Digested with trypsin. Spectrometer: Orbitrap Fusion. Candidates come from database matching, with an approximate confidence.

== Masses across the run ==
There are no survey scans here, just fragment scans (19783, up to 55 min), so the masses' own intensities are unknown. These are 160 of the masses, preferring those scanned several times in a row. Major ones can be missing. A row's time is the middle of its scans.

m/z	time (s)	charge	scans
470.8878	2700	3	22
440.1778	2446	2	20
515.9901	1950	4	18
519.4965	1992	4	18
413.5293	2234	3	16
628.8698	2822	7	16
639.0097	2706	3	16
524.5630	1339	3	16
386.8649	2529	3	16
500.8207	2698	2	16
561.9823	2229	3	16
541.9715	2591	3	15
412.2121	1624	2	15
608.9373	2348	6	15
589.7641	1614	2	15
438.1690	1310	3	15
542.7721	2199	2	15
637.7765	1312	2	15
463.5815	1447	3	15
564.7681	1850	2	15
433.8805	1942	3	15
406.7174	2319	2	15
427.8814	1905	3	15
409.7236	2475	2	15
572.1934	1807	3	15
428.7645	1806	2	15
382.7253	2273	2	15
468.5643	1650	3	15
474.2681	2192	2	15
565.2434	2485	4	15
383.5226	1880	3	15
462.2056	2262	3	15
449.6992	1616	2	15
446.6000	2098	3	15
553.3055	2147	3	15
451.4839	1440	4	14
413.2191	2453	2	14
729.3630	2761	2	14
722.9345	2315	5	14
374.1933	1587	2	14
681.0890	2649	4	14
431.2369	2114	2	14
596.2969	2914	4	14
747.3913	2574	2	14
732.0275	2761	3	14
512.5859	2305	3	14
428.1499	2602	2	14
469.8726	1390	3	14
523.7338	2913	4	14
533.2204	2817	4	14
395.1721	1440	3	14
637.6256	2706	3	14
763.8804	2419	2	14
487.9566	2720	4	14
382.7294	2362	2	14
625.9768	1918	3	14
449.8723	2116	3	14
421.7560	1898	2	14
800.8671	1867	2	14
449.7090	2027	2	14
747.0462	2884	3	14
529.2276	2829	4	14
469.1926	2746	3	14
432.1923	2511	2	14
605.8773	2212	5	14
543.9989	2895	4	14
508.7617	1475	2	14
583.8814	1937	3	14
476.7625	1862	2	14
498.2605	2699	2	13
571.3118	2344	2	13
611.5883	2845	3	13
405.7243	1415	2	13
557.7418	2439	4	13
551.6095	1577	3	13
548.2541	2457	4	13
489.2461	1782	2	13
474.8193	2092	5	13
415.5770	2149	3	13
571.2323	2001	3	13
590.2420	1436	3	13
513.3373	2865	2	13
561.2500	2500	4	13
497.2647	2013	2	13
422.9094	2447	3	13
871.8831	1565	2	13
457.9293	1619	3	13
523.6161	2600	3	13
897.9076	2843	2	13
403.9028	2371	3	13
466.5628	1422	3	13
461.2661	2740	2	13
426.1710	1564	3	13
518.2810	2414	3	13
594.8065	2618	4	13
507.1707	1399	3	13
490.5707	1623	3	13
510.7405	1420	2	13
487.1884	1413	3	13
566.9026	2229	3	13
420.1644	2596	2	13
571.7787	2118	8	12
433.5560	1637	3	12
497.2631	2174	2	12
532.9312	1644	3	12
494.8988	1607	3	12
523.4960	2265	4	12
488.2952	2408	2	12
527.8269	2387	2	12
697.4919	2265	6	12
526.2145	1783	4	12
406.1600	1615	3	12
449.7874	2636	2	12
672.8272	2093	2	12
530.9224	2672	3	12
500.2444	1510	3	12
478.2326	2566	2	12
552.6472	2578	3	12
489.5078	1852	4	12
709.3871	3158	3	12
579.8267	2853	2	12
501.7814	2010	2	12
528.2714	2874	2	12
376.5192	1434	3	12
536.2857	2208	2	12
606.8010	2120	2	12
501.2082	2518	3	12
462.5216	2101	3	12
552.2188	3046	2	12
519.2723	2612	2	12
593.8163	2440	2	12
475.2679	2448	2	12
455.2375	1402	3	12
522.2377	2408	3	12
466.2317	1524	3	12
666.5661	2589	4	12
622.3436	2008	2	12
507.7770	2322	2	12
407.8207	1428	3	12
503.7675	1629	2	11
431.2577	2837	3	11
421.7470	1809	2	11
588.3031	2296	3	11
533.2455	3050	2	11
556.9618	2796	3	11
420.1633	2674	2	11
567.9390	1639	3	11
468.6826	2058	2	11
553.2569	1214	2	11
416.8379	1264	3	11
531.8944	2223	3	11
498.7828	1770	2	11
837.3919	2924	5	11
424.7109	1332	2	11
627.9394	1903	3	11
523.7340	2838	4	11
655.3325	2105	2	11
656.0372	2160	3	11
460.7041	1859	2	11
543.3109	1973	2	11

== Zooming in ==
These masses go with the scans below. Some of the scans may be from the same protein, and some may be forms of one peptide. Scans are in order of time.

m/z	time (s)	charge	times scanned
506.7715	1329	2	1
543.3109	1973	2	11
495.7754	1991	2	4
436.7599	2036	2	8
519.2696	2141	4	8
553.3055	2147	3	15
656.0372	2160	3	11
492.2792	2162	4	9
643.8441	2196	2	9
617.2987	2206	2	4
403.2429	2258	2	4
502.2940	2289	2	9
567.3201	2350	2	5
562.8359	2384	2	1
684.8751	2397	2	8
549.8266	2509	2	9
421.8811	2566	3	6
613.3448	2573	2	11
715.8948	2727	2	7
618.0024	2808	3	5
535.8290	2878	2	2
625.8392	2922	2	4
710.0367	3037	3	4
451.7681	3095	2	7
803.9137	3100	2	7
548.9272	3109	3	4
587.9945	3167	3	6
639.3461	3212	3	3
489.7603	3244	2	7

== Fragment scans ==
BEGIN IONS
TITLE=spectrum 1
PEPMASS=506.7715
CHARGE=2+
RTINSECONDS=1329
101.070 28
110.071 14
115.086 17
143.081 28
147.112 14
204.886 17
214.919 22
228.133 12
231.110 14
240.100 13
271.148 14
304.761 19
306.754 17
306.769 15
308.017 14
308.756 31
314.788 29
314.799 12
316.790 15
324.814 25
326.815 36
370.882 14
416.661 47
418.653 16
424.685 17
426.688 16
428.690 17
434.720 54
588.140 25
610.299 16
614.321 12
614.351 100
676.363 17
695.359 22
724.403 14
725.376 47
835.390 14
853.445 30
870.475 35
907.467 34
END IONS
Possible sequences: {"AAQQPQELK": "35%"}
Fragment annotation: 101.070 [imm(Q)], 115.086 [a_2], 143.081 [b_2], 147.112 [y_1], 614.351 [y_5], 724.403 [y_6-18], 725.376 [y_6-17], 853.445 [y_7-17], 870.475 [y_7]

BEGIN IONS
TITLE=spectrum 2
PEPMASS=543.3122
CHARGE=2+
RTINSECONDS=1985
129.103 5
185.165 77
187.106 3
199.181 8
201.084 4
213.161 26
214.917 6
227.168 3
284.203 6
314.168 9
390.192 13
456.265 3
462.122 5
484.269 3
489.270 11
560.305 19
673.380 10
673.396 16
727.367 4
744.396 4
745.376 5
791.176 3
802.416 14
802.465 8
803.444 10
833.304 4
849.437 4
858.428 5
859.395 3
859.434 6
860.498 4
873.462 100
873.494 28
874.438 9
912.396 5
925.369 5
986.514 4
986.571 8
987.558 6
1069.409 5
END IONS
Possible sequences: {"VLAELAVNEK": "99%"}
Fragment annotation: 129.103 [y_1-18], 185.165 [a_2], 213.161 [b_2], 314.168 [internal LAE], 390.192 [y_3], 489.270 [y_4], 560.305 [y_5], 673.380 [y_6], 802.416 [y_7], 873.462 [y_8], 986.571 [y_9]

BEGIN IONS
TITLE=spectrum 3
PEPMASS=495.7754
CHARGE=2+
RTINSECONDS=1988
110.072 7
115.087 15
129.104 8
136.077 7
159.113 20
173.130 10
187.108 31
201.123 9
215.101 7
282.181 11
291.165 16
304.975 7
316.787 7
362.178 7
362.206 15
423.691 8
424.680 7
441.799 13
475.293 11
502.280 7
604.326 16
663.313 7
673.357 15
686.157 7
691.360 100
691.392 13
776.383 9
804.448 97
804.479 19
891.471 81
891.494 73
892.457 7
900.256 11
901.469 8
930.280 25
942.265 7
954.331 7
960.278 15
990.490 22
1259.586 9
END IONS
Possible sequences: {"VSLSE(+14.02)VAGSK": "80%"}
Fragment annotation: 159.113 [a_2], 187.108 [b_2], 201.123 [internal SL], 282.181 [b_3-18], 291.165 [y_3], 362.206 [y_4], 604.326 [y_6], 673.357 [y_7-18], 691.360 [y_7], 804.448 [y_8], 891.471 [y_9]

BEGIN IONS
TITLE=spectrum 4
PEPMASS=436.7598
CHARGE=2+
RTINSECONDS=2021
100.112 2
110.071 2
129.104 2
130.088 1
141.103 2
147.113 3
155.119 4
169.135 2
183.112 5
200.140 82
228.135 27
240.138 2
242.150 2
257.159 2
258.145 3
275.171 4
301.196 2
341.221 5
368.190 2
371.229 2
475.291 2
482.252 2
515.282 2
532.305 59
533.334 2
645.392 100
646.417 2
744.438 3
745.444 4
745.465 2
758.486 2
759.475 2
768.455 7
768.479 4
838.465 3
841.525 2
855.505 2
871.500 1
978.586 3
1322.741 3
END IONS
Possible sequences: {"NLLGSLQK": "99%"}
Fragment annotation: 130.088 [y_1-17], 147.113 [y_1], 200.140 [a_2], 228.135 [b_2], 242.150 [internal LQ], 257.159 [y_2-18], 258.145 [y_2-17], 275.171 [y_2], 341.221 [b_3], 371.229 [y_3-17], 475.291 [y_4], 515.282 [y_5-17], 532.305 [y_5], 645.392 [y_6], 758.486 [y_7]

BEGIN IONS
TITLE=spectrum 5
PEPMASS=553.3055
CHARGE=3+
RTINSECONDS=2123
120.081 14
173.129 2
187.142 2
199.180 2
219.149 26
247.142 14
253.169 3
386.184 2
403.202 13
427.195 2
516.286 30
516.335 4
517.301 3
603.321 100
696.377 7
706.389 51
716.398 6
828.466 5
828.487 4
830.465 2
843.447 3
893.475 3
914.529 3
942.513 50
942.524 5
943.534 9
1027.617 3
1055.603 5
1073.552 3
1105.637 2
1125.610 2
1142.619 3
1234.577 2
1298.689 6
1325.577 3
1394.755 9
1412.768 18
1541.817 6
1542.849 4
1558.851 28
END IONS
Possible sequences: {"VFLRPGTGNISINNR": "99%"}
Fragment annotation: 120.081 [imm(F)], 219.149 [a_2], 247.142 [b_2], 386.184 [y_3-17], 403.202 [y_3], 427.195 [internal PGTGN], 516.286 [y_4], 516.335 [b_4], 603.321 [y_5], 706.389 [y_13(2+)], 716.398 [y_6], 828.466 [b_8], 942.513 [b_9], 1055.603 [b_10], 1125.610 [b_11-17], 1142.619 [b_11], 1298.689 [y_12], 1394.755 [y_13-17], 1541.817 [y_14-17], 1558.851 [y_14]

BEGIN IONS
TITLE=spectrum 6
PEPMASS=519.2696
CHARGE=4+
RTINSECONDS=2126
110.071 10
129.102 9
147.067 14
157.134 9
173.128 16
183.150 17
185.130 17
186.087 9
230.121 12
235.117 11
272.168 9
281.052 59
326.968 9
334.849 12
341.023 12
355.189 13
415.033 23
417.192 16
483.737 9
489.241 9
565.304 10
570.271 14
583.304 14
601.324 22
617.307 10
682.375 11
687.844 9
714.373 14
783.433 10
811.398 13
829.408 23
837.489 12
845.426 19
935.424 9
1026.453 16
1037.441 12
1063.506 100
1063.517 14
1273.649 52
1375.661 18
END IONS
Possible sequences: {"IASITDVTPIPHN(+0.98)GC(+57.02)RPPK": "98%"}
Fragment annotation: 110.071 [imm(H)], 129.102 [y_1-18], 157.134 [a_2], 185.130 [b_2], 483.737 [y_8(2+)], 583.304 [b_6-18], 601.324 [b_6], 617.307 [internal PIPHN(+0.98)G], 682.375 [b_7-18], 687.844 [y_12(2+)], 714.373 [y_6], 783.433 [b_8-18], 829.408 [y_7], 845.426 [y_15(2+)], 1063.506 [y_9], 1273.649 [y_11]

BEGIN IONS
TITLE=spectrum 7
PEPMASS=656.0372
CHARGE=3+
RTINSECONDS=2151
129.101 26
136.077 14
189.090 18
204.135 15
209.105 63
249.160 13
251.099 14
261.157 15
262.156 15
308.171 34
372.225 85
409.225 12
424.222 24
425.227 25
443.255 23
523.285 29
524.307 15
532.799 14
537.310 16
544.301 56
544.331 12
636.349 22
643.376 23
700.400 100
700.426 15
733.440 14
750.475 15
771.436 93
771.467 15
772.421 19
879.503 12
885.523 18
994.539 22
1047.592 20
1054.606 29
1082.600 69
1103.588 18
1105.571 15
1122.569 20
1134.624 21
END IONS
Possible sequences: {"AHVTKPVVSYIAGVTAPAGK": "99%"}
Fragment annotation: 129.101 [y_1-18], 136.077 [imm(Y)], 204.135 [y_2], 209.105 [b_2], 308.171 [b_3], 372.225 [y_4], 409.225 [b_4], 443.255 [y_5], 532.799 [b_10-18(2+)], 537.310 [b_5], 544.301 [y_6], 643.376 [y_7], 700.400 [y_8], 733.440 [b_7], 771.436 [y_9], 879.503 [y_18(2+)], 1047.592 [y_11], 1054.606 [a_10], 1082.600 [b_10], 1134.624 [y_12]

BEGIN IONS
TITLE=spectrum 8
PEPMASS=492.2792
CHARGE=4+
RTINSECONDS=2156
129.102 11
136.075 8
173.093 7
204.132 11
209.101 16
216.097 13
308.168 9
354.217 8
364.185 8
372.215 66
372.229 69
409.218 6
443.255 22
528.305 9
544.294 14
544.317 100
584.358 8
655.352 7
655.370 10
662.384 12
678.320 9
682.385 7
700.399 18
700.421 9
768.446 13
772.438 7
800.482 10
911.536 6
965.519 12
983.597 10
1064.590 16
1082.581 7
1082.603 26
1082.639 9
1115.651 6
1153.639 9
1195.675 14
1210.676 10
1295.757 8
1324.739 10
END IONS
The same neutral mass as scan 7, in a different charge state and at about the same time. Recurring here: that scan's b_2, b_3, b_4, b_10, y_2, y_4, y_5 and y_8.
Possible sequences: {"AHVTKPVVSYIAGVTAPAGK": "99%"}
Fragment annotation: 129.102 [y_1-18], 136.075 [imm(Y)], 173.093 [internal TA], 204.132 [y_2], 209.101 [b_2], 308.168 [b_3], 364.185 [internal SYI], 372.229 [y_4], 409.218 [b_4], 443.255 [y_5], 544.317 [y_6], 662.384 [b_13(2+)], 682.385 [y_8-18], 700.399 [y_8], 1064.590 [b_10-18], 1082.603 [b_10], 1195.675 [b_11]

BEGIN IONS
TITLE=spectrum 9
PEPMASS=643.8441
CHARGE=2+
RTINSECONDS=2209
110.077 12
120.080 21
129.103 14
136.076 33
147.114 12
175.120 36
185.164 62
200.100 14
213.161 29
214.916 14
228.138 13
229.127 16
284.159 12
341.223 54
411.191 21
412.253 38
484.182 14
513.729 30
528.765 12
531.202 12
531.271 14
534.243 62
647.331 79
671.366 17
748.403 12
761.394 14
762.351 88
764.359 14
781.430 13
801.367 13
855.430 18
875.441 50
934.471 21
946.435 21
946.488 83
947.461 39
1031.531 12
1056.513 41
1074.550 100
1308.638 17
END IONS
Possible sequences: {"IVQALDLC(+57.02)AQR": "99%"}
Fragment annotation: 175.120 [y_1], 185.164 [a_2], 213.161 [b_2], 341.223 [b_3], 412.253 [b_4], 528.765 [y_9-18(2+)], 534.243 [y_4], 647.331 [y_5], 762.351 [y_6], 875.441 [y_7], 946.488 [y_8], 1056.513 [y_9-18], 1074.550 [y_9]

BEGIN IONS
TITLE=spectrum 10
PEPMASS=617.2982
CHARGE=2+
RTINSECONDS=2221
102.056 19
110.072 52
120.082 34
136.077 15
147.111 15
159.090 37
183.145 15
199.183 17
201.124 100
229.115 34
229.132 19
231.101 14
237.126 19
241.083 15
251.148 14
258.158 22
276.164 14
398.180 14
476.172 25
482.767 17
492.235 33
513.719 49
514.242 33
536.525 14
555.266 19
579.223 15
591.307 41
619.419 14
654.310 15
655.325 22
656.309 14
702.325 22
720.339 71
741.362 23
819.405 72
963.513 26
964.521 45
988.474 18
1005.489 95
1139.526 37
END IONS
Possible sequences: {"VEWVEVDTEK": "99%"}
Fragment annotation: 102.056 [imm(E)], 147.111 [y_1], 159.090 [imm(W)], 201.124 [a_2], 229.115 [b_2], 492.235 [y_4], 591.307 [y_5], 702.325 [y_6-18], 720.339 [y_6], 819.405 [y_7], 988.474 [y_8-17], 1005.489 [y_8]

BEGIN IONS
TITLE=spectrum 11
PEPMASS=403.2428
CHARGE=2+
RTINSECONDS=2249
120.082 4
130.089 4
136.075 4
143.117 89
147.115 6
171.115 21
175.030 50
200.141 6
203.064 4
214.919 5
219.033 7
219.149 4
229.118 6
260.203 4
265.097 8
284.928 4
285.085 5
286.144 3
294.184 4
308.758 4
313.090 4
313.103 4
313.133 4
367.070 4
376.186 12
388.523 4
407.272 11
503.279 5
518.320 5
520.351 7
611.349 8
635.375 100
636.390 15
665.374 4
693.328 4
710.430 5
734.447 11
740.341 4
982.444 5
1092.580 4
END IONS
Possible sequences: {"AVDIFIK": "60%", "AVEVFLK": "10%"}
The fragments do not clearly separate these candidates.
Fragment annotation (first sequence): 120.082 [imm(F)], 130.089 [y_1-17], 147.115 [y_1], 171.115 [b_2], 260.203 [y_2], 286.144 [b_3], 407.272 [y_3]

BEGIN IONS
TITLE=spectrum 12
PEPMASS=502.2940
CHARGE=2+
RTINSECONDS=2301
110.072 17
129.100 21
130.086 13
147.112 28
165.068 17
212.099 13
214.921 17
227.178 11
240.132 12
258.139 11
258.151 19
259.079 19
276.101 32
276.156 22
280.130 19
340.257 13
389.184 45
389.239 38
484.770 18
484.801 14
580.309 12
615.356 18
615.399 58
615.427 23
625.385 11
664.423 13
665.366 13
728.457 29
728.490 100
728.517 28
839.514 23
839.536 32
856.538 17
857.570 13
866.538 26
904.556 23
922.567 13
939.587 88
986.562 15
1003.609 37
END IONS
Possible sequences: {"M(+15.99)QLILLEK": "99%"}
Fragment annotation: 129.100 [y_1-18], 130.086 [y_1-17], 147.112 [y_1], 259.079 [b_2-17], 276.101 [b_2], 276.156 [y_2], 340.257 [internal LIL], 389.184 [b_3], 389.239 [y_3], 615.356 [b_5], 615.399 [y_5], 728.490 [y_6], 839.514 [y_7-17], 856.538 [y_7]

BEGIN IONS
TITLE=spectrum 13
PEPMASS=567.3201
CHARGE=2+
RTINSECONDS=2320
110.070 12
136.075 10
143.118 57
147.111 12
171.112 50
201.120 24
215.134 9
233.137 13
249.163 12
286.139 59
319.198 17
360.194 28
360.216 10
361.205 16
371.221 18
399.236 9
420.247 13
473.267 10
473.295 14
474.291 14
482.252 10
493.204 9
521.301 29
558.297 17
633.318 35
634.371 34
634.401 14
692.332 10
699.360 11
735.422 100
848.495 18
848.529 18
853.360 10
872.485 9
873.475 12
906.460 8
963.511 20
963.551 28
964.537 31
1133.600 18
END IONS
Possible sequences: {"GLDITLTTTAK": "99%"}
Fragment annotation: 143.118 [a_2], 147.111 [y_1], 171.112 [b_2], 201.120 [y_2-17], 286.139 [b_3], 319.198 [y_3], 420.247 [y_4], 473.267 [y_9-18(2+)], 482.252 [b_5-18], 521.301 [y_5], 634.371 [y_6], 735.422 [y_7], 848.495 [y_8], 963.551 [y_9]

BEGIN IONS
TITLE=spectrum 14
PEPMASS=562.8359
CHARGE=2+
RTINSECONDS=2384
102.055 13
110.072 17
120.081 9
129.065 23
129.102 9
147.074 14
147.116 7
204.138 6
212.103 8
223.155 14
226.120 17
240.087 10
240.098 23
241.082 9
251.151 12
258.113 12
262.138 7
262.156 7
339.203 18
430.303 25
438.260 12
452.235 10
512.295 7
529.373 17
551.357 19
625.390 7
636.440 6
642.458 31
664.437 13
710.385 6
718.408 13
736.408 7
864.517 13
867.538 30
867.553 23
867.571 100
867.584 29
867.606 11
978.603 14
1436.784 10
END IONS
Possible sequences: {"EQPQLVILGK": "99%"}
Fragment annotation: 102.055 [a_1], 129.102 [y_1-18], 147.116 [y_1], 204.138 [y_2], 240.098 [b_2-18], 241.082 [b_2-17], 258.113 [b_2], 339.203 [internal PQL], 430.303 [y_4], 529.373 [y_5], 551.357 [internal PQLVI], 642.458 [y_6], 867.571 [y_8], 978.603 [y_9-17]

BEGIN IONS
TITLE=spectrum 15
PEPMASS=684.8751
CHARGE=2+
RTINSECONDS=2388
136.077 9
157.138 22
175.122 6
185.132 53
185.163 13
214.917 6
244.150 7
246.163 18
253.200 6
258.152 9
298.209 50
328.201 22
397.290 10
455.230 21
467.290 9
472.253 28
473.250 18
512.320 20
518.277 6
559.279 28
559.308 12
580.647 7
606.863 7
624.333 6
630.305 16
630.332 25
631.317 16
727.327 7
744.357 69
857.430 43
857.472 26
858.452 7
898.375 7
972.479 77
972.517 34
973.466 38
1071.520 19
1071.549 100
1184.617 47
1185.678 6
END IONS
Possible sequences: {"AIIVDLNASPEAR": "99%"}
Fragment annotation: 175.122 [y_1], 185.132 [b_2], 298.209 [b_3], 455.230 [y_4-17], 472.253 [y_4], 559.279 [y_5], 630.332 [y_6], 727.327 [y_7-17], 744.357 [y_7], 972.479 [y_9], 1071.549 [y_10], 1184.617 [y_11]

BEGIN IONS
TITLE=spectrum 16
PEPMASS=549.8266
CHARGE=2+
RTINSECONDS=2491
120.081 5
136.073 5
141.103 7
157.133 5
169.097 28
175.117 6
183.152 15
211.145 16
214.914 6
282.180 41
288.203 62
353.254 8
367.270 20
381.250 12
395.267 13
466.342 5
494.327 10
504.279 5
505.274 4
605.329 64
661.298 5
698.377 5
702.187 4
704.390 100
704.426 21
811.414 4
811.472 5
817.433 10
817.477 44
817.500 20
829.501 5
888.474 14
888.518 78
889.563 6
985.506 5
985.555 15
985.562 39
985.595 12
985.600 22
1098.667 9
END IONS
Possible sequences: {"LPAIVTTDLR": "99%"}
Fragment annotation: 141.103 [internal PA-28], 169.097 [internal PA], 175.117 [y_1], 183.152 [a_2], 211.145 [b_2], 282.180 [b_3], 288.203 [y_2], 367.270 [a_4], 381.250 [internal PAIV], 395.267 [b_4], 466.342 [a_5], 494.327 [b_5], 504.279 [y_4], 605.329 [y_5], 704.390 [y_6], 811.472 [b_8], 817.477 [y_7], 888.518 [y_8], 985.562 [y_9]

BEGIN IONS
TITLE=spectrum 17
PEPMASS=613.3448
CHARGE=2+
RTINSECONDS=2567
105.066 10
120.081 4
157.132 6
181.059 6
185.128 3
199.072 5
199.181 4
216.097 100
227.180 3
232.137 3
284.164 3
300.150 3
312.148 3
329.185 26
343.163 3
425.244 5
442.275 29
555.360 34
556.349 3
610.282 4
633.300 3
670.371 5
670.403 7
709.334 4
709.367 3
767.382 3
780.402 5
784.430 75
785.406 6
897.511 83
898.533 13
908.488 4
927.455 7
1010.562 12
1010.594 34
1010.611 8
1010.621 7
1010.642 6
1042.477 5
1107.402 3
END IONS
Possible sequences: {"SQIINDLPLGR": "99%"}
Fragment annotation: 199.072 [b_2-17], 216.097 [b_2], 232.137 [y_2], 329.185 [b_3], 442.275 [y_4], 555.360 [y_5], 767.382 [b_7-17], 897.511 [y_8], 1010.594 [y_9]

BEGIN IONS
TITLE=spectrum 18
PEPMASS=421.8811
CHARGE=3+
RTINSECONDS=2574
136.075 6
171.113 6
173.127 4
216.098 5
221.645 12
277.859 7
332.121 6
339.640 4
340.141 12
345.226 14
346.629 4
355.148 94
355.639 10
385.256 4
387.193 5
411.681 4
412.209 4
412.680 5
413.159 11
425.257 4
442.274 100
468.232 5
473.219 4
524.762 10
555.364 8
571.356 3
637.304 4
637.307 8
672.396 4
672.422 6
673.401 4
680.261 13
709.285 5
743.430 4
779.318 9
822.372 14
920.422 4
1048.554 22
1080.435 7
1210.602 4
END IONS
Against scan 17, this peptide measures about 37.95 Da heavier. Recurring here: scan 17's b_2 and y_5. Shifted by that mass: scan 17's y_9 to 1048.554.
Possible sequences: {"SQIINDLPLGR, carrying a calcium ion in place of two protons (+37.947 Da) at an undetermined site": "90%"}
Fragment annotation: 171.113 [internal LG], 216.098 [b_2], 221.645 [y_4(2+)], 345.226 [y_3], 425.257 [y_4-17], 442.274 [b_4], 468.232 [y_8(2+)], 555.364 [y_5], 709.285 [b_6], 822.372 [b_7], 1048.554 [y_9]

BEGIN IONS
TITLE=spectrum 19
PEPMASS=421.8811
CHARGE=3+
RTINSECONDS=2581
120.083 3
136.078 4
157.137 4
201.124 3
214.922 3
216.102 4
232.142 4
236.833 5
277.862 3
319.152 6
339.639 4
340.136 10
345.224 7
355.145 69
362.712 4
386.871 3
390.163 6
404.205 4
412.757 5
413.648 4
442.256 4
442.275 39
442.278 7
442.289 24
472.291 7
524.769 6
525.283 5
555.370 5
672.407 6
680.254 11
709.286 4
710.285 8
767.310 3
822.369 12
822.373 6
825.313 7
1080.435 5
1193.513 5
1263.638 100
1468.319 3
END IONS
Possible sequences: {"SQIINDLPLGR and a calcium ion in place of two protons (+37.947 Da), position not fixed by the fragments": "40%"}
Fragment annotation: 232.142 [y_2], 345.224 [y_3], 442.278 [y_4], 524.769 [y_9(2+)], 555.370 [y_5], 709.286 [b_6], 822.369 [b_7], 822.373 [y_7], 1263.638 [precursor]

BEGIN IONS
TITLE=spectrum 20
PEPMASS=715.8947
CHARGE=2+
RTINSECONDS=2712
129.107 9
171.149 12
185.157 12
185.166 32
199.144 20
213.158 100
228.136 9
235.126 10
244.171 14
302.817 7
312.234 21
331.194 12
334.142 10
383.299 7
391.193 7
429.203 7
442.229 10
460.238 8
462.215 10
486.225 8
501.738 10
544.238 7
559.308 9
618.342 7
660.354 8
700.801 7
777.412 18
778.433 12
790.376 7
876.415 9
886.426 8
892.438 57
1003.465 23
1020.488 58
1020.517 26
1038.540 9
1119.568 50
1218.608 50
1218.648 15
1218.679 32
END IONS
Possible sequences: {"LVVVQDFAVESPK": "99%"}
Fragment annotation: 171.149 [internal VV-28], 185.166 [a_2], 199.144 [internal VV], 213.158 [b_2], 228.136 [internal VQ], 312.234 [b_3], 331.194 [y_3], 442.229 [y_4-18], 460.238 [y_4], 559.308 [y_5], 777.412 [y_7], 892.438 [y_8], 1003.465 [y_9-17], 1020.488 [y_9], 1119.568 [y_10], 1218.648 [y_11]

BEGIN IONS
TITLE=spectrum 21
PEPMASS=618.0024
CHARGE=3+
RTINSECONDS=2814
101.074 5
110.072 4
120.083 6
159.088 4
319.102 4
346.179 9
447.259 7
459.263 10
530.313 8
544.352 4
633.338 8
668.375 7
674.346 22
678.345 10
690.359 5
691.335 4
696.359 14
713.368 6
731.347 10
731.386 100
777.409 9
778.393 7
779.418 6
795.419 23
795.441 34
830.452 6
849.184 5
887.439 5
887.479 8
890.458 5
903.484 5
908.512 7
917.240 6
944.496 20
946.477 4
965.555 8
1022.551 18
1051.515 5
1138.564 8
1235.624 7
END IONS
Possible sequences: {"TPIGGAAGAVIGGVGGSAIGGGR": "90%"}
Fragment annotation: 346.179 [y_4], 459.263 [y_5], 530.313 [y_6], 668.375 [a_9], 674.346 [y_8], 678.345 [b_9-18], 696.359 [b_9], 713.368 [y_9-18], 731.386 [y_9], 795.441 [b_10], 830.452 [y_10], 887.479 [y_11], 908.512 [b_11], 944.496 [y_12], 965.555 [b_12], 1022.551 [b_13]

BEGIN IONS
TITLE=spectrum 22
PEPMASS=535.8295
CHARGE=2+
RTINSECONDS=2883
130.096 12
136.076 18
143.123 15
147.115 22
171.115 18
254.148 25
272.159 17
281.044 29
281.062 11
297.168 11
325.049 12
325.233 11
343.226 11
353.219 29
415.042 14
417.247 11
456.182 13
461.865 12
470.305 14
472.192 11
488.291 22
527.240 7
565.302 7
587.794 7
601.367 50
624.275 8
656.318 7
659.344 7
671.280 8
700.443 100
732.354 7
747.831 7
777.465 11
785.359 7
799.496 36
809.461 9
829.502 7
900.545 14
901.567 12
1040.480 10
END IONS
Possible sequences: {"GITVVLAEIR": "99%"}
Fragment annotation: 171.115 [b_2], 254.148 [b_3-18], 272.159 [b_3], 353.219 [b_4-18], 417.247 [y_3], 470.305 [b_5], 488.291 [y_4], 601.367 [y_5], 700.443 [y_6], 799.496 [y_7], 900.545 [y_8]

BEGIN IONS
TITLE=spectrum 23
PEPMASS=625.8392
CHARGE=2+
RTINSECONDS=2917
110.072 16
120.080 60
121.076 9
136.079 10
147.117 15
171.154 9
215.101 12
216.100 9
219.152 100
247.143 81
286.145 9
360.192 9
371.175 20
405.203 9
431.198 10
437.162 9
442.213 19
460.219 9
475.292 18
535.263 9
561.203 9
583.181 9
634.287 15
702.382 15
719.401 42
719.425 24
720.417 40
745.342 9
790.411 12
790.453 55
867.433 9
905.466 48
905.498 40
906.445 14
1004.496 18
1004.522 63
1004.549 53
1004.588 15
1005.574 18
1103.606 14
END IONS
Possible sequences: {"FVVDAPFNTLK": "99%"}
Fragment annotation: 120.080 [imm(F)], 215.101 [internal VD], 219.152 [a_2], 247.143 [b_2], 460.219 [internal PFNT], 475.292 [y_4], 702.382 [y_6-17], 719.401 [y_6], 790.453 [y_7], 905.466 [y_8], 1004.549 [y_9], 1103.606 [y_10]

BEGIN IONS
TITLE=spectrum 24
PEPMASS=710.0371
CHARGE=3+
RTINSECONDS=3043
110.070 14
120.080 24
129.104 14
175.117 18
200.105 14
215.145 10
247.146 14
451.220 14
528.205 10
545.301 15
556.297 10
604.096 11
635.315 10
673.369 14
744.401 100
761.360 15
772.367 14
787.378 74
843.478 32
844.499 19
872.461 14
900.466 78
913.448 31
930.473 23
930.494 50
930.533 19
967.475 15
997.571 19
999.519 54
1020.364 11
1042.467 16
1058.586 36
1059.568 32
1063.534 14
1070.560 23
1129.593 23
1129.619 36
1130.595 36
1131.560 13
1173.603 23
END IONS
Possible sequences: {"KPELDGM(+15.99)LVAQSVAQQLER": "98%"}
Fragment annotation: 175.117 [y_1], 200.105 [internal AQ], 545.301 [y_4], 556.297 [y_10-18(2+)], 673.369 [y_5], 744.401 [y_6], 787.378 [b_7], 843.478 [y_7], 872.461 [a_8], 900.466 [b_8], 930.494 [y_8], 999.519 [b_9], 1070.560 [b_10], 1129.593 [y_10]

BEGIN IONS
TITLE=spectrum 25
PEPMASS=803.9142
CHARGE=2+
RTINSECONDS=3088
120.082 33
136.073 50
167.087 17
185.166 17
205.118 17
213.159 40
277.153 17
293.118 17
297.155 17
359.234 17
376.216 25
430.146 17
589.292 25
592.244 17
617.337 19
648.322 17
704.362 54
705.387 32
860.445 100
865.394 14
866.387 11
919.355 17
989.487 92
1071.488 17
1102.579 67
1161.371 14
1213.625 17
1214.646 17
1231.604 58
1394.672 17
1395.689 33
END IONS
Possible sequences: {"VLYEIEGVSEELAR": "99%"}
Fragment annotation: 136.073 [imm(Y)], 185.166 [a_2], 213.159 [b_2], 277.153 [internal LY], 359.234 [y_3], 376.216 [b_3], 617.337 [y_5], 704.362 [y_6], 860.445 [y_8], 989.487 [y_9], 1102.579 [y_10], 1213.625 [y_11-18], 1231.604 [y_11], 1394.672 [y_12]

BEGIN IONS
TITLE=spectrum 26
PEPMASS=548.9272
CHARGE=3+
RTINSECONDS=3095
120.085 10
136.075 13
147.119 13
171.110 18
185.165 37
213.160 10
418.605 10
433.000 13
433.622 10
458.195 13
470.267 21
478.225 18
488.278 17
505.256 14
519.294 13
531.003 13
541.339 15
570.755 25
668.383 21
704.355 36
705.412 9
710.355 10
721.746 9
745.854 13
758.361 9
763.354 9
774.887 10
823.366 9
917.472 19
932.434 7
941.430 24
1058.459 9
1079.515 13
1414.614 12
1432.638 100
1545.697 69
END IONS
Possible sequences: {"VLYEIEGVSEELAR and a calcium ion in place of two protons (+37.947 Da), position not fixed by the fragments": "40%"}
Fragment annotation: 136.075 [imm(Y)], 185.165 [a_2], 213.160 [b_2], 470.267 [y_4-18], 488.278 [y_4], 505.256 [b_4], 570.755 [y_10(2+)], 704.355 [y_6], 941.430 [b_8], 1414.614 [y_12-18], 1432.638 [y_12], 1545.697 [y_13]

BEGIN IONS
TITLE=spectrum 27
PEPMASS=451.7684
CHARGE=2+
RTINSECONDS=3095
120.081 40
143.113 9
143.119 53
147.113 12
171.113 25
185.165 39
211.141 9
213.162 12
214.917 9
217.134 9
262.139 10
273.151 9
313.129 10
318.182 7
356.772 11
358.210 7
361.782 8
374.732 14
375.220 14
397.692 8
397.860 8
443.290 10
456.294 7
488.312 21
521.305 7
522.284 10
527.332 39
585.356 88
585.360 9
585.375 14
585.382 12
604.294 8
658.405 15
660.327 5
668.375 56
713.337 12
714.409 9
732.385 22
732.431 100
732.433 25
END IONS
Possible sequences: {"GIFPLLDK": "99%"}
Fragment annotation: 120.081 [imm(F)], 143.119 [a_2], 147.113 [y_1], 171.113 [b_2], 262.139 [y_2], 318.182 [b_3], 358.210 [y_6-17(2+)], 375.220 [y_3], 488.312 [y_4], 585.360 [y_5], 714.409 [y_6-18], 732.431 [y_6]

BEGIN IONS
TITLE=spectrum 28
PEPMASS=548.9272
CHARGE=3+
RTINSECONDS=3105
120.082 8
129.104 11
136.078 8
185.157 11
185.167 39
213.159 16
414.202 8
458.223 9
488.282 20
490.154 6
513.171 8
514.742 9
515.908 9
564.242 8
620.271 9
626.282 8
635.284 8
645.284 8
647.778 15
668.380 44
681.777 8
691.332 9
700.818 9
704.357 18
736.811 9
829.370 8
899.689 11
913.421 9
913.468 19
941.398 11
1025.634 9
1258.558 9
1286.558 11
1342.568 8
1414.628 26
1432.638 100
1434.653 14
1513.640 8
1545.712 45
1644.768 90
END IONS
Possible sequences: {"VLYEIEGVSEELAR with a calcium ion in place of two protons (+37.947 Da); the site is not settled": "40%"}
Fragment annotation: 136.078 [imm(Y)], 185.167 [a_2], 213.159 [b_2], 488.282 [y_4], 515.908 [y_13(3+)], 626.282 [y_11-18(2+)], 635.284 [y_11(2+)], 704.357 [y_6], 1258.558 [a_11], 1286.558 [b_11], 1414.628 [y_12-18], 1432.638 [y_12], 1545.712 [y_13], 1644.768 [precursor]

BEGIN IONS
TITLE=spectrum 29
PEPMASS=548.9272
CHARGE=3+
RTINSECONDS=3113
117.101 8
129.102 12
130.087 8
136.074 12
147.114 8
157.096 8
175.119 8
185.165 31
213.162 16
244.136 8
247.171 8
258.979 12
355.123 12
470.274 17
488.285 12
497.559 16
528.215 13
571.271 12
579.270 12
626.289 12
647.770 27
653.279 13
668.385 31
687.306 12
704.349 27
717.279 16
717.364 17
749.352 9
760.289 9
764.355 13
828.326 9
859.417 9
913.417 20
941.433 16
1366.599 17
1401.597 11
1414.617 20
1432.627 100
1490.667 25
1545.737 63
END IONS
Possible sequences: {"VLYEIEGVSEELAR plus a calcium ion in place of two protons (+37.947 Da), site not determined": "40%"}
Fragment annotation: 136.074 [imm(Y)], 175.119 [y_1], 185.165 [a_2], 213.162 [b_2], 470.274 [y_4-18], 488.285 [y_4], 626.289 [y_11-18(2+)], 704.349 [y_6], 764.355 [y_13-18(2+)], 941.433 [b_8], 1414.617 [y_12-18], 1432.627 [y_12], 1545.737 [y_13]

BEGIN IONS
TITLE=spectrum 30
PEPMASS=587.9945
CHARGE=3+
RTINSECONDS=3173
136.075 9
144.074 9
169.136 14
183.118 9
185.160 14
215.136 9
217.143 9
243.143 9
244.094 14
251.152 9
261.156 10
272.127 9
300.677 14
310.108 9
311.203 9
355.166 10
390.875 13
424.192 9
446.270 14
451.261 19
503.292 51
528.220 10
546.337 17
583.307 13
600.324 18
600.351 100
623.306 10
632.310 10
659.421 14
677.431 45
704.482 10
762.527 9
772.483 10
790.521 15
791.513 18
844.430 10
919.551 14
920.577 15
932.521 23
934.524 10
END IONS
Possible sequences: {"HIISLLLENEPGALSR": "99%"}
Fragment annotation: 243.143 [y_5-18(2+)], 244.094 [internal EN], 251.152 [b_2], 300.677 [y_6(2+)], 446.270 [y_4], 451.261 [b_4], 503.292 [y_5], 546.337 [b_5-18], 600.351 [y_6], 659.421 [b_6-18], 677.431 [b_6], 790.521 [b_7], 919.551 [b_8]

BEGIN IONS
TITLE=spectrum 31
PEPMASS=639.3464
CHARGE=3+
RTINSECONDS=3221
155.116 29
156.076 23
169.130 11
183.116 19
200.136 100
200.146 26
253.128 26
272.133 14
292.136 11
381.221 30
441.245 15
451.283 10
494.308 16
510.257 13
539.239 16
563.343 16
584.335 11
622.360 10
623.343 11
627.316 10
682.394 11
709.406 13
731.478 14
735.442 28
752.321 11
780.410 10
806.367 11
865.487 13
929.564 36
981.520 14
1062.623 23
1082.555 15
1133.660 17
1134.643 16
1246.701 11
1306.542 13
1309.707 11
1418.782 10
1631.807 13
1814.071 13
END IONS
Possible sequences: {"NIGDVGNLANNVLQLKPH": "99%"}
Fragment annotation: 156.076 [y_1], 200.136 [a_2], 253.128 [y_2], 381.221 [y_3], 441.245 [internal NNVL], 494.308 [y_4], 539.239 [b_6-17], 622.360 [y_5], 709.406 [y_13(2+)], 735.442 [y_6], 1062.623 [y_9], 1133.660 [y_10]

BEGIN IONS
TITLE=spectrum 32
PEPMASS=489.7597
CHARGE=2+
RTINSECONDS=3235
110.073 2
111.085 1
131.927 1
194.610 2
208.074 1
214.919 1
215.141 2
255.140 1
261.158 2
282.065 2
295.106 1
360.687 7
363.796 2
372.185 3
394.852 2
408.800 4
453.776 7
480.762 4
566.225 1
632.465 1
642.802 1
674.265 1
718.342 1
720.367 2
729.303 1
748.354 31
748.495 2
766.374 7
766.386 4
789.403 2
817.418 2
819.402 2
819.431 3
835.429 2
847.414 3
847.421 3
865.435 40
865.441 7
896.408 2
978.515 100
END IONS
Possible sequences: {"IVSLAPEVL and a calcium ion in place of two protons (+37.947 Da), position not fixed by the fragments": "90%"}
Fragment annotation: 480.762 [precursor-18(2+)], 748.354 [b_7], 766.374 [y_7], 819.431 [a_8], 847.421 [b_8], 865.435 [y_8], 978.515 [precursor]

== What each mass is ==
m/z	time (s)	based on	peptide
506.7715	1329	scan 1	AAQQPQELK (only a guess)
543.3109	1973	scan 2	VLAELAVNEK
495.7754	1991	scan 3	VSLSE(+14.02)VAGSK (uncertain)
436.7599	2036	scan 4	NLLGSLQK
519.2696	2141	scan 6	IASITDVTPIPHN(+0.98)GC(+57.02)RPPK
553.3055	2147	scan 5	VFLRPGTGNISINNR
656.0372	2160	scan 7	AHVTKPVVSYIAGVTAPAGK
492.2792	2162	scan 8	AHVTKPVVSYIAGVTAPAGK
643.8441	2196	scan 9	IVQALDLC(+57.02)AQR
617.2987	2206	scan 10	VEWVEVDTEK
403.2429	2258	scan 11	AVDIFIK (uncertain)
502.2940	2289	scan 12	M(+15.99)QLILLEK
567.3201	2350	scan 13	GLDITLTTTAK
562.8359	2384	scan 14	EQPQLVILGK
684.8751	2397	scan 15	AIIVDLNASPEAR
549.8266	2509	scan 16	LPAIVTTDLR
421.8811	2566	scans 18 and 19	SQIINDLPLGR with a calcium ion in place of two protons (+37.947 Da) (unlocalised)
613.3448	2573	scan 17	SQIINDLPLGR
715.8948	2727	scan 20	LVVVQDFAVESPK
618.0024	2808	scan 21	TPIGGAAGAVIGGVGGSAIGGGR
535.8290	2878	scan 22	GITVVLAEIR
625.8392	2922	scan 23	FVVDAPFNTLK
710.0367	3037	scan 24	KPELDGM(+15.99)LVAQSVAQQLER
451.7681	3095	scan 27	GIFPLLDK
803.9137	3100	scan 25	VLYEIEGVSEELAR
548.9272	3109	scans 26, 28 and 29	VLYEIEGVSEELAR with a calcium ion in place of two protons (+37.947 Da); the site is not settled (only a guess)
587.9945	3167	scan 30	HIISLLLENEPGALSR
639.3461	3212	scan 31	NIGDVGNLANNVLQLKPH
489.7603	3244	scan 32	IVSLAPEVL plus a calcium ion in place of two protons (+37.947 Da), site not determined